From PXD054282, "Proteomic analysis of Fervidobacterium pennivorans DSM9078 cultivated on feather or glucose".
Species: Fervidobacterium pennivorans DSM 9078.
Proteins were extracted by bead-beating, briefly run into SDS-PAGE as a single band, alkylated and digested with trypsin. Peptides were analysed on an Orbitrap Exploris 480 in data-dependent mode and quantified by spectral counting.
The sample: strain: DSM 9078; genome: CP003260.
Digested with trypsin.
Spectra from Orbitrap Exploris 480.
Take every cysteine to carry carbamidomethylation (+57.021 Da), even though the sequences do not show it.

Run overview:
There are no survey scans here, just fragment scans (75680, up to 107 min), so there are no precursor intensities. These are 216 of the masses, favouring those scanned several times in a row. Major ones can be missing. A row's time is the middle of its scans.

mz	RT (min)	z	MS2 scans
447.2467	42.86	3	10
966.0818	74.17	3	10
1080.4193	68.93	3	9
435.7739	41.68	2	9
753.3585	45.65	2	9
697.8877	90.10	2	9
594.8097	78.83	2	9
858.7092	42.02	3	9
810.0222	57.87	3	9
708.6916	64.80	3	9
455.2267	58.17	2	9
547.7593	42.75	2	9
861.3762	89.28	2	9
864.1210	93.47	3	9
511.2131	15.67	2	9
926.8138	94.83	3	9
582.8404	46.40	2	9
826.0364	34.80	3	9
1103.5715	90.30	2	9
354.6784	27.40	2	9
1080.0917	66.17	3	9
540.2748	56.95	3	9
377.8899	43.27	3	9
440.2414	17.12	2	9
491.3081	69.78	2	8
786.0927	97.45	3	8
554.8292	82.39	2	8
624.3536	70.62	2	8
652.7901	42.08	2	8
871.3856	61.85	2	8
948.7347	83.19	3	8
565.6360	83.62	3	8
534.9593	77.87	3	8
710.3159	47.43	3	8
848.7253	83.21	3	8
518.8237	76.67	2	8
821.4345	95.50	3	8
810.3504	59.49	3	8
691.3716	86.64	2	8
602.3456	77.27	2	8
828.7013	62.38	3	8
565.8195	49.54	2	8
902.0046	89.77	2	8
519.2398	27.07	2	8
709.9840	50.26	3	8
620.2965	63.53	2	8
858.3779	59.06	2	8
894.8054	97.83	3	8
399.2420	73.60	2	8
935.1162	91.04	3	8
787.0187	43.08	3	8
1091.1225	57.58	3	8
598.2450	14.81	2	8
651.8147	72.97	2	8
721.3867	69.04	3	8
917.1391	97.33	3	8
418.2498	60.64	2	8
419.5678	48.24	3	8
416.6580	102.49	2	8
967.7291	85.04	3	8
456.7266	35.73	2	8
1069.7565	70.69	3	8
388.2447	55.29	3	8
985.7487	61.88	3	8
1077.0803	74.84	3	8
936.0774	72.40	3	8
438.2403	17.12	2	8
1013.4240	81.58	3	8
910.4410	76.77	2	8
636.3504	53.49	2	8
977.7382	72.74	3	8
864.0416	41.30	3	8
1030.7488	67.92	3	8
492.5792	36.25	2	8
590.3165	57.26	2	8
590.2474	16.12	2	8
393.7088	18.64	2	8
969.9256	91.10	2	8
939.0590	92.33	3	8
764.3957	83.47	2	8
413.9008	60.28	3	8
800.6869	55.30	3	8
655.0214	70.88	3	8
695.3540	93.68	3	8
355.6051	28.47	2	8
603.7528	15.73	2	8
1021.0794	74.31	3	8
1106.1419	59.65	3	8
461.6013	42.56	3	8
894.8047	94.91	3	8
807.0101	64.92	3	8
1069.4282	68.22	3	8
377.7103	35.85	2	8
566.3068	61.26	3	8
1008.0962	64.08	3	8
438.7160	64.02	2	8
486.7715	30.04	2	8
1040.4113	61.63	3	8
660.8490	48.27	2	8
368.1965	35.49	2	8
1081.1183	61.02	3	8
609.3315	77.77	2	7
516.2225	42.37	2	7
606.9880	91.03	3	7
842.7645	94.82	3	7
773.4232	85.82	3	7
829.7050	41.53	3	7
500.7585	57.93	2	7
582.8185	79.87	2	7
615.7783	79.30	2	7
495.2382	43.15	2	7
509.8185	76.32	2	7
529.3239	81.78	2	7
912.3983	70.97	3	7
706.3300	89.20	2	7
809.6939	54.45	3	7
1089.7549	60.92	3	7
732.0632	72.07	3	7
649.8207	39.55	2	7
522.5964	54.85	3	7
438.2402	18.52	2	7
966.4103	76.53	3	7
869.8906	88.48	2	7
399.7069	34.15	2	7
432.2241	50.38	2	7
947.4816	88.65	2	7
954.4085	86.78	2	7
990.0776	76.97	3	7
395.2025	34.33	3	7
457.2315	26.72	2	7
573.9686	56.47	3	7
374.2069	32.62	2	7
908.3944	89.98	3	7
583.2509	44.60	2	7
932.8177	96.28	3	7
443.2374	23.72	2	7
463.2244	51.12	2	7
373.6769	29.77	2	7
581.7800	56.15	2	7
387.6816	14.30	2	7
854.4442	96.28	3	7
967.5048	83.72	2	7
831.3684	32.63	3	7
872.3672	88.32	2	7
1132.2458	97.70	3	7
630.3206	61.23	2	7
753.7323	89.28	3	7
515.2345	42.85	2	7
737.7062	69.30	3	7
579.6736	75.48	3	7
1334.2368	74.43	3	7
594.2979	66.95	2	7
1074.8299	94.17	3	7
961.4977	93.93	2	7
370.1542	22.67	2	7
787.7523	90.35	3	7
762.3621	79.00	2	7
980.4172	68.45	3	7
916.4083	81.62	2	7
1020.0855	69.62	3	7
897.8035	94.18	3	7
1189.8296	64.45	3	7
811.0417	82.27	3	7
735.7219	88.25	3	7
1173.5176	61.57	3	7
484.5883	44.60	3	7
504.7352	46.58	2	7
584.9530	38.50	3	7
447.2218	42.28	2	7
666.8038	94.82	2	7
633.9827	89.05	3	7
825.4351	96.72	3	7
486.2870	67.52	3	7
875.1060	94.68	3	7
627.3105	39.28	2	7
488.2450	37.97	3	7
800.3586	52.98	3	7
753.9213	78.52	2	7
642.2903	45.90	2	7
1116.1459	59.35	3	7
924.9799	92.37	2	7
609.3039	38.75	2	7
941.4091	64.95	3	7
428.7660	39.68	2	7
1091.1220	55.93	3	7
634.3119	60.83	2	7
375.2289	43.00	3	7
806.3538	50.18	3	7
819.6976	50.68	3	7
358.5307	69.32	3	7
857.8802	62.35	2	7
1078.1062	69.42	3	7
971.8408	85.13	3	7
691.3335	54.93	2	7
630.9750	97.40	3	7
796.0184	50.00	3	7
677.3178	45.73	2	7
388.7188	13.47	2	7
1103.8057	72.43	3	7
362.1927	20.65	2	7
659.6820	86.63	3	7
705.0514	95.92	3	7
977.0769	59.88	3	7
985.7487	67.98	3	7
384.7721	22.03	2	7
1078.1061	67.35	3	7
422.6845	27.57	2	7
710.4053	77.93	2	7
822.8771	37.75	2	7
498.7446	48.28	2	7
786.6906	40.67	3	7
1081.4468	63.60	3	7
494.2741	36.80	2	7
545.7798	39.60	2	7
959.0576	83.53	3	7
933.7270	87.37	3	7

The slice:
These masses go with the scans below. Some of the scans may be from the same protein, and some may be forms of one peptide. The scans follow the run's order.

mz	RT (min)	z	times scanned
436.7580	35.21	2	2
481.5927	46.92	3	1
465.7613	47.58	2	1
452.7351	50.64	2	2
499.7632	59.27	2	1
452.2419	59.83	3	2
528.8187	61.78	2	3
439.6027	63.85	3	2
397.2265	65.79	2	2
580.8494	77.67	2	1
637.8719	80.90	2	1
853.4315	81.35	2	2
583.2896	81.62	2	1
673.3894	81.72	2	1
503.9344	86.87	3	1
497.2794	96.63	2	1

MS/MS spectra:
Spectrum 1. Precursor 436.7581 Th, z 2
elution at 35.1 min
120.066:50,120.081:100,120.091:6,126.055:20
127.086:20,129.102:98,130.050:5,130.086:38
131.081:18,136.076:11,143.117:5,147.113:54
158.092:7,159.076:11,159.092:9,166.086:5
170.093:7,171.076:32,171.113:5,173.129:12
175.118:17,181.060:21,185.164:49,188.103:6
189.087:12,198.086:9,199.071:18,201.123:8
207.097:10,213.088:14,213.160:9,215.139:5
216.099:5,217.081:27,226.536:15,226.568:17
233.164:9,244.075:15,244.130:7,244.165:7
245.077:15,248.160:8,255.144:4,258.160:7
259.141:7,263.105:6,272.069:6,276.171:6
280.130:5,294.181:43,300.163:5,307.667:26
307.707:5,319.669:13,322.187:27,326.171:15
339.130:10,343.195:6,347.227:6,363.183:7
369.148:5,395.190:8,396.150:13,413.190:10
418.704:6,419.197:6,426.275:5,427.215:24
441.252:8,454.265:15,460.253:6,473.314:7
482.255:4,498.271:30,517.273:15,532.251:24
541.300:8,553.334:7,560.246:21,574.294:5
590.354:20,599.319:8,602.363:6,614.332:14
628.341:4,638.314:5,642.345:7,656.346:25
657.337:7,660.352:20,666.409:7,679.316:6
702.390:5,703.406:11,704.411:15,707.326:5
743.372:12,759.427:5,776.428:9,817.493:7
Proposed peptide: LVKPDLST
ID confidence: leaning, 75%
Assigned peaks: 120.066 [y1], 207.097 [y2], 532.251 [y5], 660.352 [y6], 759.427 [y7], 213.160 [b2], 553.334 [b5], 666.409 [b6], 189.087 [y2-H2O], 642.345 [y6-H2O], 185.164 [a2]

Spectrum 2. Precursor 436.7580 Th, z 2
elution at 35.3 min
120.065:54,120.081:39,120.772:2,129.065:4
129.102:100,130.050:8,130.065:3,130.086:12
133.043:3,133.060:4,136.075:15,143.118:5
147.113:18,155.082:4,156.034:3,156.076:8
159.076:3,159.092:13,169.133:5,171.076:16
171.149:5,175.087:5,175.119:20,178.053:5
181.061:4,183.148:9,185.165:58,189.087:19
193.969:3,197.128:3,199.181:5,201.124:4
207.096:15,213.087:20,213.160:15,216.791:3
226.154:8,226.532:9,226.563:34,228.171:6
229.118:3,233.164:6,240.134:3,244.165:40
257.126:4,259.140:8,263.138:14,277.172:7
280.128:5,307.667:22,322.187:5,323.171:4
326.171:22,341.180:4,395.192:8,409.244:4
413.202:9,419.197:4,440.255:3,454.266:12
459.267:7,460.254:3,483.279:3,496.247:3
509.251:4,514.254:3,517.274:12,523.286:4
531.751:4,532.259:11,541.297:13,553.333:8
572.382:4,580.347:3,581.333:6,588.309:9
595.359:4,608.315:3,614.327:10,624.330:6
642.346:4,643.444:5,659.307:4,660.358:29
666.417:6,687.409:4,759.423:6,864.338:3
Proposed peptide: LVKPDLST
ID confidence: confident, 99%
Assigned peaks: 120.065 [y1], 207.096 [y2], 532.259 [y5], 660.358 [y6], 759.423 [y7], 213.160 [b2], 553.333 [b5], 277.172 [b5^2], 666.417 [b6], 189.087 [y2-H2O], 514.254 [y5-H2O], 642.346 [y6-H2O], 185.165 [a2], 326.171 [internal PDL], 341.180 [internal KPD], 413.202 [internal PDLS], 454.266 [internal KPDL]

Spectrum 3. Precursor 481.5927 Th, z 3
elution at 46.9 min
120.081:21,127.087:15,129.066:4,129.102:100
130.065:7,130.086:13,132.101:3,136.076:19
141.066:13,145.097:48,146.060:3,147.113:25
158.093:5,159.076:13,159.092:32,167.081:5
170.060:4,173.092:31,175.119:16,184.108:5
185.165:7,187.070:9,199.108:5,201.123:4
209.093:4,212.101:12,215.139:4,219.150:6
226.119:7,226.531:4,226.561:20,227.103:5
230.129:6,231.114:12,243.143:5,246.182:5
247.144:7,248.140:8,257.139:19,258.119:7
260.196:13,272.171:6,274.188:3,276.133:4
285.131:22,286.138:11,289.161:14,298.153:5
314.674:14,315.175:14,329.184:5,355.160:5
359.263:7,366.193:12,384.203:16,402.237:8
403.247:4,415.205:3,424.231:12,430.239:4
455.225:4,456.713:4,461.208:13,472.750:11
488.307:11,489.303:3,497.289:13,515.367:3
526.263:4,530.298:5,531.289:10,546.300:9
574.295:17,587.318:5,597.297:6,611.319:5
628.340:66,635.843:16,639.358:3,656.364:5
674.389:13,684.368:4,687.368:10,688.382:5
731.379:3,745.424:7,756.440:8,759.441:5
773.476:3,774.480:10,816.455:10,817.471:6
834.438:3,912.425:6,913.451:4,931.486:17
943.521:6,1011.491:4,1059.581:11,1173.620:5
Proposed peptide: ATPNKDAAWEVLK
ID confidence: confident, 99%
Assigned peaks: 147.113 [y1], 260.196 [y2], 359.263 [y3], 488.307 [y4], 674.389 [y5], 745.424 [y6], 816.455 [y7], 931.486 [y8], 1059.581 [y9], 530.298 [y9^2], 1173.620 [y10], 587.318 [y10^2], 635.843 [y11^2], 424.231 [y11^3], 173.092 [b2], 129.102 [y1-H2O], 130.086 [y1-NH3], 329.184 [y5-NH3^2], 145.097 [a2], 455.225 [internal PNKD], 526.263 [internal PNKDA], 597.297 [internal PNKDAA], 159.092 [Imm-W]
Likely interfering peptide: HFVLWKPEQVR/3 at m/z 480.27, with 175.119 [y1], 274.188 [y2], 384.203 [b3], 497.289 [b4], 531.289 [y4], 628.340 [y5], 756.440 [y6]

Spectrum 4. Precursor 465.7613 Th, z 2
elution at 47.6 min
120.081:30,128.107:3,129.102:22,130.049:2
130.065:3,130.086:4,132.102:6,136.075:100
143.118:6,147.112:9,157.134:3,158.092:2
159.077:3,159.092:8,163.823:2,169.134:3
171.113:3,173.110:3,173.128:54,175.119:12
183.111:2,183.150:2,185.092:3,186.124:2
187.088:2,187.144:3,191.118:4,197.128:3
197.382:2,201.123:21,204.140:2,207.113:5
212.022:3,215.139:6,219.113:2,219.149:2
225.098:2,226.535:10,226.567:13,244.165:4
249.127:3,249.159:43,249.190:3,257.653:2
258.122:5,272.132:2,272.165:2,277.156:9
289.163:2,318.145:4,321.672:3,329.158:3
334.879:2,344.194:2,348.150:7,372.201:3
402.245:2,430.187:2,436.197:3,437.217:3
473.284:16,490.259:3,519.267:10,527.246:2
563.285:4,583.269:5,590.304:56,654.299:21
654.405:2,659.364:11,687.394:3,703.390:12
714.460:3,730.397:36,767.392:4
Proposed peptide: TVAWAINR
ID confidence: confident, 99%
Assigned peaks: 175.119 [y1], 289.163 [y2], 402.245 [y3], 473.284 [y4], 659.364 [y5], 730.397 [y6], 201.123 [b2], 272.165 [b3], 158.092 [y1-NH3], 272.132 [y2-NH3], 321.672 [y5-NH3^2], 183.111 [b2-H2O], 173.128 [a2], 244.165 [a3], 159.092 [Imm-W]

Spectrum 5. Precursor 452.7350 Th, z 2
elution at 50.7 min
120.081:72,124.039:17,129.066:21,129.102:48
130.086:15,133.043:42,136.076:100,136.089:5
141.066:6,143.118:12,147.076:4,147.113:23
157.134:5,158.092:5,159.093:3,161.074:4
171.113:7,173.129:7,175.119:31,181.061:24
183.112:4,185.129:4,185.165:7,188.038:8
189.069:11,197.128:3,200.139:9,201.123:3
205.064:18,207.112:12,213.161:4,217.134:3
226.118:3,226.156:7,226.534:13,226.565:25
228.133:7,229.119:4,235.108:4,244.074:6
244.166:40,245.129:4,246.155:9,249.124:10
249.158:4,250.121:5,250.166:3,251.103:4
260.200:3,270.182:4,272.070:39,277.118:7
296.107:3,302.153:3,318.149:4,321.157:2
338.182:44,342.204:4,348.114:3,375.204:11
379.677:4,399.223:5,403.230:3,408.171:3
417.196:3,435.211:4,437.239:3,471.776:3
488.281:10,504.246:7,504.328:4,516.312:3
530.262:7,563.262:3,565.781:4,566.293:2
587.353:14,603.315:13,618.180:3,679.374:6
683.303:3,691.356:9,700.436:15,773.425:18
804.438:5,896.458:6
Proposed peptide: MGIVEMPK
ID confidence: confident, 99%
Assigned peaks: 147.113 [y1], 244.166 [y2], 375.204 [y3], 504.246 [y4], 603.315 [y5], 773.425 [y7], 189.069 [b2], 302.153 [b3], 530.262 [b5], 129.102 [y1-H2O], 130.086 [y1-NH3], 226.156 [y2-H2O], 161.074 [a2]

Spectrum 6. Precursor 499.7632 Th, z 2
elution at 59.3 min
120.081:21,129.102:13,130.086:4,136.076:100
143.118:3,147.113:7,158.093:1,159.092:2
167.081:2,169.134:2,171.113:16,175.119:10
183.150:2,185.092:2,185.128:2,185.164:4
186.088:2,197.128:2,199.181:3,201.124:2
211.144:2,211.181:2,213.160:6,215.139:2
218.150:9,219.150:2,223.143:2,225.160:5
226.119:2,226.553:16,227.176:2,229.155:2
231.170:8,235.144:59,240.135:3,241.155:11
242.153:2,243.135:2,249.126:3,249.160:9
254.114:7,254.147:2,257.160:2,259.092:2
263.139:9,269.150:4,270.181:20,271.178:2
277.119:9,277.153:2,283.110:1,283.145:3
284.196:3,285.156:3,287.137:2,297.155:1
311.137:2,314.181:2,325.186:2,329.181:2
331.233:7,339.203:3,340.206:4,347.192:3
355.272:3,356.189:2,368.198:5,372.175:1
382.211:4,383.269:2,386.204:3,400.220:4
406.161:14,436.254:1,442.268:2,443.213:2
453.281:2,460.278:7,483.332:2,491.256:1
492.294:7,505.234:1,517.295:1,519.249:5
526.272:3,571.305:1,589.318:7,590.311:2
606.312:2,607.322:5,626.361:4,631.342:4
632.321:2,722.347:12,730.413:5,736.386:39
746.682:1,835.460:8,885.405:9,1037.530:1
Proposed peptide: YVFEELAK
ID confidence: confident, 99%
Assigned peaks: 147.113 [y1], 218.150 [y2], 331.233 [y3], 460.278 [y4], 589.318 [y5], 736.386 [y6], 835.460 [y7], 263.139 [b2], 129.102 [y1-H2O], 130.086 [y1-NH3], 201.124 [y2-NH3], 442.268 [y4-H2O], 571.305 [y5-H2O], 235.144 [a2], 382.211 [a3], 185.128 [internal LA], 215.139 [internal EL-CO], 243.135 [internal EL], 259.092 [internal EE], 277.119 [internal FE], 372.175 [internal EEL], 406.161 [internal FEE], 443.213 [internal EELA], 120.081 [Imm-F], 136.076 [Imm-Y]

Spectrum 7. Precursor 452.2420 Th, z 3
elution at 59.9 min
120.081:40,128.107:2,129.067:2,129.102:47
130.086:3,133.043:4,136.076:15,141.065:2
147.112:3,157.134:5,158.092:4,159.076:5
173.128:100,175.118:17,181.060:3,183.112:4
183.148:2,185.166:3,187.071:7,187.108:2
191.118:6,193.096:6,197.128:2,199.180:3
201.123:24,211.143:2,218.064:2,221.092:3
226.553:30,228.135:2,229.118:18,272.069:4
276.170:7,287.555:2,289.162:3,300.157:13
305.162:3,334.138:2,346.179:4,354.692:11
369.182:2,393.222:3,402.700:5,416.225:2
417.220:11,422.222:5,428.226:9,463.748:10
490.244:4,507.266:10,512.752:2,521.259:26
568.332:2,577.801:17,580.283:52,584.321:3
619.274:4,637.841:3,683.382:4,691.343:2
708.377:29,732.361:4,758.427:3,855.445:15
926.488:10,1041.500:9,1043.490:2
Proposed peptide: SLIDAFKYQNR
ID confidence: confident, 99%
Assigned peaks: 175.118 [y1], 289.162 [y2], 417.220 [y3], 580.283 [y4], 708.377 [y5], 354.692 [y5^2], 855.445 [y6], 428.226 [y6^2], 926.488 [y7], 463.748 [y7^2], 1041.500 [y8], 521.259 [y8^2], 577.801 [y9^2], 201.123 [b2], 158.092 [y1-NH3], 346.179 [y5-NH3^2], 183.112 [b2-H2O], 173.128 [a2], 159.076 [internal DA-CO], 187.071 [internal DA], 229.118 [internal ID], 276.170 [internal FK], 300.157 [internal IDA], 334.138 [internal DAF], 120.081 [Imm-F], 136.076 [Imm-Y]
Likely interfering peptide: KVM(ox)EDILNAFR/3 at m/z 451.24, with 393.222 [y3], 507.266 [y4], 619.274 [b5], 732.361 [b6]

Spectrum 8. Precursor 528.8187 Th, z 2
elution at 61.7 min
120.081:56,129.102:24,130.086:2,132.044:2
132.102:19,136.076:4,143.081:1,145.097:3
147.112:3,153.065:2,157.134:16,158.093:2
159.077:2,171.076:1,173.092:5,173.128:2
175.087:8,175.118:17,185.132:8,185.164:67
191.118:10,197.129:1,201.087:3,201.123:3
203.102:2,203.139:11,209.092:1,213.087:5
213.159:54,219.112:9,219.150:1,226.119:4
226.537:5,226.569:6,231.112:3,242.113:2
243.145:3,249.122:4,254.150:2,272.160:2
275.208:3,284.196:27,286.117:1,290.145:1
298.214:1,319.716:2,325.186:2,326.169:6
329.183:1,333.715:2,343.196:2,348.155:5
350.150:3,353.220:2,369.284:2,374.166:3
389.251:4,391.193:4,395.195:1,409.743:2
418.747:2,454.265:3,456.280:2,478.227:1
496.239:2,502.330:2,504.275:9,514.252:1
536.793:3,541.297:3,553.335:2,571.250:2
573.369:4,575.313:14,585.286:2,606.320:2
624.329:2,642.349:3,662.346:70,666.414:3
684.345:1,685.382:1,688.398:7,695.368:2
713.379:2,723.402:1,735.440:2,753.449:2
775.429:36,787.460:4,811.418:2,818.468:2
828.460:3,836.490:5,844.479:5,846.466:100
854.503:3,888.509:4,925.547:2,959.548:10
Compared with scan 2, the neutral mass is about 184.12 Da heavier. Recurring here: that scan's b2, b5 and b6. Moved by the same mass: that scan's y6 to 844.479 (y8 here).
Proposed peptide: LVKPDLSTAL
ID confidence: confident, 98%
Assigned peaks: 132.102 [y1], 203.139 [y2], 844.479 [y8], 213.159 [b2], 553.335 [b5], 666.414 [b6], 333.715 [b6^2], 753.449 [b7], 854.503 [b8], 925.547 [b9], 735.440 [b7-H2O], 836.490 [b8-H2O], 418.747 [b8-H2O^2], 454.265 [b9-H2O^2], 185.164 [a2], 326.169 [internal PDL], 514.252 [internal PDLST], 585.286 [internal PDLSTA]

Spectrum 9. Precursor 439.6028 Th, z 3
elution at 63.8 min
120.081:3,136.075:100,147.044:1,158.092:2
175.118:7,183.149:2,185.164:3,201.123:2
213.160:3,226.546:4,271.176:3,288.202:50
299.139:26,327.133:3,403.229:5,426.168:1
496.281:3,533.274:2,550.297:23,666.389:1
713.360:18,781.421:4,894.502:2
Proposed peptide: VLLPLDTYVKR
ID confidence: fairly confident, 95%
Assigned peaks: 175.118 [y1], 666.389 [y5], 781.421 [y6], 894.502 [y7], 496.281 [y8^2], 213.160 [b2], 158.092 [y1-NH3], 185.164 [a2], 136.075 [Imm-Y]

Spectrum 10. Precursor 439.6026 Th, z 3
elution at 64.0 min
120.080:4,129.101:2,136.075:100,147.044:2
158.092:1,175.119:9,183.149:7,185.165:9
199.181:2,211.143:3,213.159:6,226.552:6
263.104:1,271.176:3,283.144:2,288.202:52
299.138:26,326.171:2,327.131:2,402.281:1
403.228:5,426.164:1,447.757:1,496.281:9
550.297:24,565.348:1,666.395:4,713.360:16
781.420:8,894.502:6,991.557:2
The same precursor as scan 9 and at about the same time. The peaks in common include scan 9's b2, y1, y5, y6, y7 and y8^2.
Proposed peptide: VLLPLDTYVKR
ID confidence: confident, 99%
Assigned peaks: 175.119 [y1], 402.281 [y3], 565.348 [y4], 666.395 [y5], 781.420 [y6], 894.502 [y7], 447.757 [y7^2], 991.557 [y8], 496.281 [y8^2], 213.159 [b2], 158.092 [y1-NH3], 185.165 [a2], 183.149 [internal LP-CO], 211.143 [internal LP], 326.171 [internal PLD], 136.075 [Imm-Y]

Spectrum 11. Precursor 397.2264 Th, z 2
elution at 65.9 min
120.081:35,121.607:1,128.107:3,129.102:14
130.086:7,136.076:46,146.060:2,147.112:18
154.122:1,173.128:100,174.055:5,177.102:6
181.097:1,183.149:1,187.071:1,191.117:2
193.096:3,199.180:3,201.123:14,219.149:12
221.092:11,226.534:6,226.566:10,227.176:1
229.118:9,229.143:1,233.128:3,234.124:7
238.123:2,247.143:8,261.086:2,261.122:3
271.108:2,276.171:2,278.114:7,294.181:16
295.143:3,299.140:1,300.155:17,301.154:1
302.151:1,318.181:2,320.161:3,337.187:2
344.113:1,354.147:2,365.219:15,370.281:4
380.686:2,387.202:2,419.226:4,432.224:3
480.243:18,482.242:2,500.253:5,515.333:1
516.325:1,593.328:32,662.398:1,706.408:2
Compared with scan 7, this peptide measures about 561.27 Da lighter. The peaks in common include scan 7's b2. Shifted by that mass: scan 7's y5 to 147.112 (y1 here), y6 to 294.181 (y2 here), y7 to 365.219 (y3 here), y8 to 480.243 (y4 here).
Proposed peptide: SLIDAFK
ID confidence: confident, 99%
Assigned peaks: 147.112 [y1], 294.181 [y2], 365.219 [y3], 480.243 [y4], 593.328 [y5], 706.408 [y6], 201.123 [b2], 129.102 [y1-H2O], 130.086 [y1-NH3], 276.171 [y2-H2O], 173.128 [a2], 187.071 [internal DA], 199.180 [internal LI-CO], 227.176 [internal LI], 229.118 [internal ID], 300.155 [internal IDA], 120.081 [Imm-F]

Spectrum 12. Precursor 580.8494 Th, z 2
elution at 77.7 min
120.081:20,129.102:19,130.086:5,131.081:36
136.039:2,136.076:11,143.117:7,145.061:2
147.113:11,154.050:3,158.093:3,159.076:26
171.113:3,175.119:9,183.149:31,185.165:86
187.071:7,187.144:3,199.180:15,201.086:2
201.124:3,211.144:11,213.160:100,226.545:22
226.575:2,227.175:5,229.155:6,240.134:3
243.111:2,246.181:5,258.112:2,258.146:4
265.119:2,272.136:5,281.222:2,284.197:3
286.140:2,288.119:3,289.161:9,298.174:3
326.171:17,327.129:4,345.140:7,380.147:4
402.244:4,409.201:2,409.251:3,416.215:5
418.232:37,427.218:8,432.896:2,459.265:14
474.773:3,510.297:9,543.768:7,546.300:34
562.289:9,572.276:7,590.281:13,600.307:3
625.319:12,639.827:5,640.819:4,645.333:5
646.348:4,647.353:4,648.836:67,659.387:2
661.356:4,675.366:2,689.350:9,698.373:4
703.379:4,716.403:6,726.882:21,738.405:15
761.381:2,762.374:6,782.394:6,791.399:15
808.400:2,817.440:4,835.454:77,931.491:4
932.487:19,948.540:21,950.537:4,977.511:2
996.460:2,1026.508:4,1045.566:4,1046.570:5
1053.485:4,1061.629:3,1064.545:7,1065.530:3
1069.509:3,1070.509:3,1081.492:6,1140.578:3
Relative to scan 10, the neutral mass is about 156.10 Da lighter. Recurring here: that scan's b2. Shifted by that mass: that scan's y3 to 246.181 (y2 here), y5 to 510.297 (y4 here), y6 to 625.319 (y5 here), y7 to 738.405 (y6 here), y8 to 835.454 (y7 here).
Proposed peptide: VLLPLDTYVK
ID confidence: confident, 99%
Assigned peaks: 147.113 [y1], 246.181 [y2], 510.297 [y4], 625.319 [y5], 738.405 [y6], 835.454 [y7], 418.232 [y7^2], 948.540 [y8], 474.773 [y8^2], 1061.629 [y9], 213.160 [b2], 129.102 [y1-H2O], 130.086 [y1-NH3], 229.155 [y2-NH3], 817.440 [y7-H2O], 185.165 [a2], 326.171 [internal PLD], 380.147 [internal DTY], 427.218 [internal PLDT], 590.281 [internal PLDTY], 689.350 [internal PLDTYV], 136.076 [Imm-Y]

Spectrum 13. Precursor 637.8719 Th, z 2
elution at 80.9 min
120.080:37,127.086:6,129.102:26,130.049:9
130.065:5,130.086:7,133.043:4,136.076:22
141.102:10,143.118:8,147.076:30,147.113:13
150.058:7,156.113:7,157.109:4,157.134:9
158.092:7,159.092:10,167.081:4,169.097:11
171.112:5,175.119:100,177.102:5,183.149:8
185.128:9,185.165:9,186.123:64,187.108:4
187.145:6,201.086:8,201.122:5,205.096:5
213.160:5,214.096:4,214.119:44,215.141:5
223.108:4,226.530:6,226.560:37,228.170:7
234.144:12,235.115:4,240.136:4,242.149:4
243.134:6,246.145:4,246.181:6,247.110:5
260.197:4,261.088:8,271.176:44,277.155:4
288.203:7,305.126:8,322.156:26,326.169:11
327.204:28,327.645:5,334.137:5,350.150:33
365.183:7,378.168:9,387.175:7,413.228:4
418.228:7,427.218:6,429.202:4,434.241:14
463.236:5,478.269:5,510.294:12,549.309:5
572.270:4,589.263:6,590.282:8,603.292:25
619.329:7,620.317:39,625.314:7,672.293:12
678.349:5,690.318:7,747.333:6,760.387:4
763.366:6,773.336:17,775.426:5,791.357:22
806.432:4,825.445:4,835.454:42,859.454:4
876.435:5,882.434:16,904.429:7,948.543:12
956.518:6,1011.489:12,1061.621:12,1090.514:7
Against scan 12, this peptide measures about 114.05 Da heavier. Recurring here: scan 12's y1, y2, y4, y5, y7, y7^2, y8 and y9. Shifted by that mass: that scan's b2 to 327.204 (b3 here).
Proposed peptide: NVLLPLDTYVK
ID confidence: confident, 99%
Assigned peaks: 147.113 [y1], 246.181 [y2], 510.294 [y4], 625.314 [y5], 835.454 [y7], 418.228 [y7^2], 948.543 [y8], 1061.621 [y9], 214.119 [b2], 327.204 [b3], 129.102 [y1-H2O], 130.086 [y1-NH3], 228.170 [y2-H2O], 186.123 [a2], 326.169 [internal PLD], 427.218 [internal PLDT], 590.282 [internal PLDTY], 136.076 [Imm-Y]

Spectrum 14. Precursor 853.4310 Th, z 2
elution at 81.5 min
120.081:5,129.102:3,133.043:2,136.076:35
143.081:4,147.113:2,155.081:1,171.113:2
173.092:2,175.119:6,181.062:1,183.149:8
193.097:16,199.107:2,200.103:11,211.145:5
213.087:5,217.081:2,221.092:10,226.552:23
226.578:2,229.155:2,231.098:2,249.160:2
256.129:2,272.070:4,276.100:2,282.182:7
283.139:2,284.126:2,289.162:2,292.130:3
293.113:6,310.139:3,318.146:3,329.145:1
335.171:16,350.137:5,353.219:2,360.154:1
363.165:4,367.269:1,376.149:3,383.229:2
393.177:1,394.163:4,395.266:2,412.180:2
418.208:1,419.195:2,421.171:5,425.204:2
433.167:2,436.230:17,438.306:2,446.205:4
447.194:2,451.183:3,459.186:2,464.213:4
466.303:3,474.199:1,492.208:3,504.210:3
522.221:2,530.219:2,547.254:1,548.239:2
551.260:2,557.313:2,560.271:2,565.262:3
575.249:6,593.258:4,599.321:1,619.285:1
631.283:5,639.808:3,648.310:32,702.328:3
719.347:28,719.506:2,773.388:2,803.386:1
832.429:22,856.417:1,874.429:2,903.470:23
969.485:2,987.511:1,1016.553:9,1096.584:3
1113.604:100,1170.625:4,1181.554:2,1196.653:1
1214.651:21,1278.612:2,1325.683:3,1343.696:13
Proposed peptide: AAGYETPLALAPDFNR
ID confidence: confident, 99%
Assigned peaks: 175.119 [y1], 289.162 [y2], 436.230 [y3], 551.260 [y4], 648.310 [y5], 719.347 [y6], 832.429 [y7], 903.470 [y8], 1016.553 [y9], 1113.604 [y10], 1214.651 [y11], 1343.696 [y12], 143.081 [b2], 200.103 [b3], 363.165 [b4], 492.208 [b5], 593.258 [b6], 803.386 [b8], 874.429 [b9], 987.511 [b10], 631.283 [y5-NH3], 1096.584 [y10-NH3], 599.321 [y11-NH3^2], 1325.683 [y12-H2O], 773.388 [y14-H2O^2], 474.199 [b5-H2O], 575.249 [b6-H2O], 856.417 [b9-H2O], 335.171 [a4], 464.213 [a5], 565.262 [a6], 171.113 [internal TP-CO], 183.149 [internal PL-CO], 193.097 [internal GY-CO], 199.107 [internal TP], 211.145 [internal PL], 213.087 [internal PD], 221.092 [internal GY], 231.098 [internal ET], 282.182 [internal PLA], 284.126 [internal APD], 292.130 [internal AGY], 293.113 [internal YE], 350.137 [internal GYE], 353.219 [internal ALAP], 360.154 [internal PDF], 376.149 [internal YET-H2O], 383.229 [internal TPLA], 394.163 [internal YET], 395.266 [internal PLAL], 421.171 [internal AGYE], 451.183 [internal GYET], 466.303 [internal PLALA], 120.081 [Imm-F], 136.076 [Imm-Y]

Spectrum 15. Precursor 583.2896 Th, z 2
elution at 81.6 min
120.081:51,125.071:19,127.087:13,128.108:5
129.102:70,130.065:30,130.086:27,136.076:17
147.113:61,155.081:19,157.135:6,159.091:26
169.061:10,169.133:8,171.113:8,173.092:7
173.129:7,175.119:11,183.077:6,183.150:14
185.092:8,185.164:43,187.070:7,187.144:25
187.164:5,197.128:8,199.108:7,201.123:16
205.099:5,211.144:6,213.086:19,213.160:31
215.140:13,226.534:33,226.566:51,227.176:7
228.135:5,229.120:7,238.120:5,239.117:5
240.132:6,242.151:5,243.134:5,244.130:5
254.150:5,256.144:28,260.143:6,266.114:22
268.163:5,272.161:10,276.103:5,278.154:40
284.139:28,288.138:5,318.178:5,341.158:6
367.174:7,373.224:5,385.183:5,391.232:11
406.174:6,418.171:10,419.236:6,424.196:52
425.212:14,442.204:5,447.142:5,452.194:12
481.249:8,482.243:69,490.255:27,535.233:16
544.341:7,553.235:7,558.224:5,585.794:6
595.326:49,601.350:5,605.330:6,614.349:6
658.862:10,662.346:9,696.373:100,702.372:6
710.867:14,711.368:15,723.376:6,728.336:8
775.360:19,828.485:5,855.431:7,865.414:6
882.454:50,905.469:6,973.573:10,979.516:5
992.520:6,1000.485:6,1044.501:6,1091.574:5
Proposed peptide: EGPWTIGFMK
ID confidence: confident, 99%
Assigned peaks: 147.113 [y1], 278.154 [y2], 482.243 [y4], 595.326 [y5], 696.373 [y6], 882.454 [y7], 490.255 [y8^2], 187.070 [b2], 129.102 [y1-H2O], 130.086 [y1-NH3], 260.143 [y2-H2O], 481.249 [y8-H2O^2], 169.061 [b2-H2O], 266.114 [b3-H2O], 452.194 [b4-H2O], 553.235 [b5-H2O], 254.150 [internal TIG-H2O], 272.161 [internal TIG], 318.178 [internal IGF], 341.158 [internal GPW], 120.081 [Imm-F], 159.091 [Imm-W]

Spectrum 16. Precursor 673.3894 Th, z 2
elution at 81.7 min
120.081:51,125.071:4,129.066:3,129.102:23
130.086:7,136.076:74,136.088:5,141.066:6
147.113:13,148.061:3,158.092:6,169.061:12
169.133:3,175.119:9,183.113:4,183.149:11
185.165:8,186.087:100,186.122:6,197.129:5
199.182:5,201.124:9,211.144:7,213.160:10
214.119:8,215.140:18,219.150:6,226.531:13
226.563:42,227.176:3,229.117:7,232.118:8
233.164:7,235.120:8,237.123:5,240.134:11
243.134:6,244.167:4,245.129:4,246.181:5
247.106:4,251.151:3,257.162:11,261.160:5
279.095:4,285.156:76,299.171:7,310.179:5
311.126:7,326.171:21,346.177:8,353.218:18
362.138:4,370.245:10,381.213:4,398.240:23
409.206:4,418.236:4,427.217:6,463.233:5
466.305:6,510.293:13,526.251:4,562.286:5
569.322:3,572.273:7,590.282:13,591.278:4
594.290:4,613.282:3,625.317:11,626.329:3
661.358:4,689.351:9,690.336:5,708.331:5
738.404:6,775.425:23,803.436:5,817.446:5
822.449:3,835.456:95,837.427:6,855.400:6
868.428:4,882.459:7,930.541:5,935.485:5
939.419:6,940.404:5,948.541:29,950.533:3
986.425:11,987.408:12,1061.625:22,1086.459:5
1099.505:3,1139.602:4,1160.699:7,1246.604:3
Against scan 13, the neutral mass is about 71.04 Da heavier. The peaks in common include scan 13's y1, y2, y4, y5, y7, y7^2, y8 and y9. Shifted by that mass: scan 13's b2 to 285.156 (b3 here), b3 to 398.240 (b4 here).
Proposed peptide: ANVLLPLDTYVK
ID confidence: confident, 99%
Assigned peaks: 147.113 [y1], 246.181 [y2], 510.293 [y4], 625.317 [y5], 738.404 [y6], 835.456 [y7], 418.236 [y7^2], 948.541 [y8], 1061.625 [y9], 1160.699 [y10], 186.087 [b2], 285.156 [b3], 398.240 [b4], 129.102 [y1-H2O], 130.086 [y1-NH3], 817.446 [y7-H2O], 169.061 [b2-NH3], 381.213 [b4-NH3], 158.092 [a2], 257.162 [a3], 370.245 [a4], 183.149 [internal LP-CO], 185.165 [internal VL-CO], 186.122 [internal NV-CO], 199.182 [internal LL-CO], 201.124 [internal LD-CO], 211.144 [internal LP], 213.160 [internal VL], 214.119 [internal NV], 227.176 [internal LL], 229.117 [internal LD], 326.171 [internal PLD], 427.217 [internal PLDT], 590.282 [internal PLDTY], 689.351 [internal PLDTYV], 136.076 [Imm-Y]

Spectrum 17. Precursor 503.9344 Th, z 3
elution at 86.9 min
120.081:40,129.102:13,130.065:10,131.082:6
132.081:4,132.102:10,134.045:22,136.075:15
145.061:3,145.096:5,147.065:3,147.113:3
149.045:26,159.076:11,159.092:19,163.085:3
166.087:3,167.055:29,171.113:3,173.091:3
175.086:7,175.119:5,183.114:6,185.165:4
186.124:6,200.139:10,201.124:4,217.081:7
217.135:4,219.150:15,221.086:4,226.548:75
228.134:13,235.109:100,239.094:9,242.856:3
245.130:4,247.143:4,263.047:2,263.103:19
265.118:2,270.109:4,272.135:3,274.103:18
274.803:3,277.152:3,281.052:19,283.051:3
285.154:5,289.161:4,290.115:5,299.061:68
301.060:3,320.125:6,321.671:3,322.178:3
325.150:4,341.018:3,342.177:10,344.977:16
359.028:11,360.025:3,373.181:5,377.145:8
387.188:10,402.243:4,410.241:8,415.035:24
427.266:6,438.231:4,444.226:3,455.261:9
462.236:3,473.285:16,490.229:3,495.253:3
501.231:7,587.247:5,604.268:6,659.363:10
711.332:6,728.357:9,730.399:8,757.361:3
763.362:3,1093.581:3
Relative to scan 4, the neutral mass is about 579.27 Da heavier. The peaks in common include that scan's y1, y2, y3, y4, y5 and y6.
Proposed peptide: ATMIYTVAWAINR
ID confidence: fairly confident, 90%
Assigned peaks: 175.119 [y1], 289.161 [y2], 402.243 [y3], 473.285 [y4], 659.363 [y5], 730.399 [y6], 1093.581 [y9], 173.091 [b2], 272.135 [y2-NH3], 321.671 [y5-NH3^2], 145.096 [a2], 136.075 [Imm-Y], 159.092 [Imm-W]

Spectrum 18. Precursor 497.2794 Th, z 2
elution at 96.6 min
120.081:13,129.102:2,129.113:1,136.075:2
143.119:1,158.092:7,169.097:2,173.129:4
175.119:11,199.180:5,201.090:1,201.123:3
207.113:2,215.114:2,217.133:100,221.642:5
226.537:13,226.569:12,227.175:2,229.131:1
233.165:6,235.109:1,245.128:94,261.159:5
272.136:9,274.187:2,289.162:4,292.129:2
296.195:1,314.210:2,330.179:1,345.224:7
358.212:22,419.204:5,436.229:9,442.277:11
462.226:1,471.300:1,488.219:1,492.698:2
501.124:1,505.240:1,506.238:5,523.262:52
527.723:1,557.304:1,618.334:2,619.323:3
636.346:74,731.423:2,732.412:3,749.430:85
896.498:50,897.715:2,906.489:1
Proposed peptide: PFIISFGGR
ID confidence: confident, 99%
Assigned peaks: 175.119 [y1], 289.162 [y3], 436.229 [y4], 523.262 [y5], 636.346 [y6], 749.430 [y7], 896.498 [y8], 245.128 [b2], 358.212 [b3], 471.300 [b4], 158.092 [y1-NH3], 215.114 [y2-NH3], 272.136 [y3-NH3], 419.204 [y4-NH3], 506.238 [y5-NH3], 618.334 [y6-H2O], 619.323 [y6-NH3], 731.423 [y7-H2O], 217.133 [a2], 173.129 [internal IS-CO], 199.180 [internal II-CO], 201.123 [internal IS], 207.113 [internal SF-CO], 227.175 [internal II], 233.165 [internal FI-CO], 235.109 [internal SF], 261.159 [internal FI], 292.129 [internal SFG], 296.195 [internal IIS-H2O], 314.210 [internal IIS], 120.081 [Imm-F], 129.113 [Imm-R]

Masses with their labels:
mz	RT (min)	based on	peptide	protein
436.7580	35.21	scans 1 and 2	LVKPDLST	Carbohydrate ABC transporter substrate-binding protein, CUT1 family (H9UDR7)
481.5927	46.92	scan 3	ATPNKDAAWEVLK	Carbohydrate ABC transporter substrate-binding protein, CUT1 family (H9UDR7)
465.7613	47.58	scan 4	TVAWAINR	Carbohydrate ABC transporter substrate-binding protein, CUT1 family (H9UDR7)
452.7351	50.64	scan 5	MGIVEMPK	Carbohydrate ABC transporter substrate-binding protein, CUT1 family (H9UDR7)
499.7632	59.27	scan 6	YVFEELAK	Carbohydrate ABC transporter substrate-binding protein, CUT1 family (H9UDR7)
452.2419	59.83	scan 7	SLIDAFKYQNR	Carbohydrate ABC transporter substrate-binding protein, CUT1 family (H9UDR7)
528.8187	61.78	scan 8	LVKPDLSTAL	Carbohydrate ABC transporter substrate-binding protein, CUT1 family (H9UDR7)
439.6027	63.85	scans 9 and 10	VLLPLDTYVKR	Carbohydrate ABC transporter substrate-binding protein, CUT1 family (H9UDR7)
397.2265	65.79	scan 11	SLIDAFK	Carbohydrate ABC transporter substrate-binding protein, CUT1 family (H9UDR7)
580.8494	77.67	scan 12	VLLPLDTYVK	Carbohydrate ABC transporter substrate-binding protein, CUT1 family (H9UDR7)
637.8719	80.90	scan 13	NVLLPLDTYVK	Carbohydrate ABC transporter substrate-binding protein, CUT1 family (H9UDR7)
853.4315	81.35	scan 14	AAGYETPLALAPDFNR	Carbohydrate ABC transporter substrate-binding protein, CUT1 family (H9UDR7)
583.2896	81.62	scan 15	EGPWTIGFMK	Carbohydrate ABC transporter substrate-binding protein, CUT1 family (H9UDR7)
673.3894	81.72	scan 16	ANVLLPLDTYVK	Carbohydrate ABC transporter substrate-binding protein, CUT1 family (H9UDR7)
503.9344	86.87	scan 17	ATMIYTVAWAINR	Carbohydrate ABC transporter substrate-binding protein, CUT1 family (H9UDR7)
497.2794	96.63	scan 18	PFIISFGGR	Carbohydrate ABC transporter substrate-binding protein, CUT1 family (H9UDR7)

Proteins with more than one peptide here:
- Scans 2, 3, 4, 5, 6, 7, 8, 9, 10, 11, 12, 13, 14, 15, 16, 17 and 18: 16 peptides of Carbohydrate ABC transporter substrate-binding protein, CUT1 family (Ferpe_1601, H9UDR7). These scans cover residues 88-108, 119-129, 175-190, 193-211, 258-267, 277-284 and 289-314 of its 408 residues. Scan 1 may belong here too.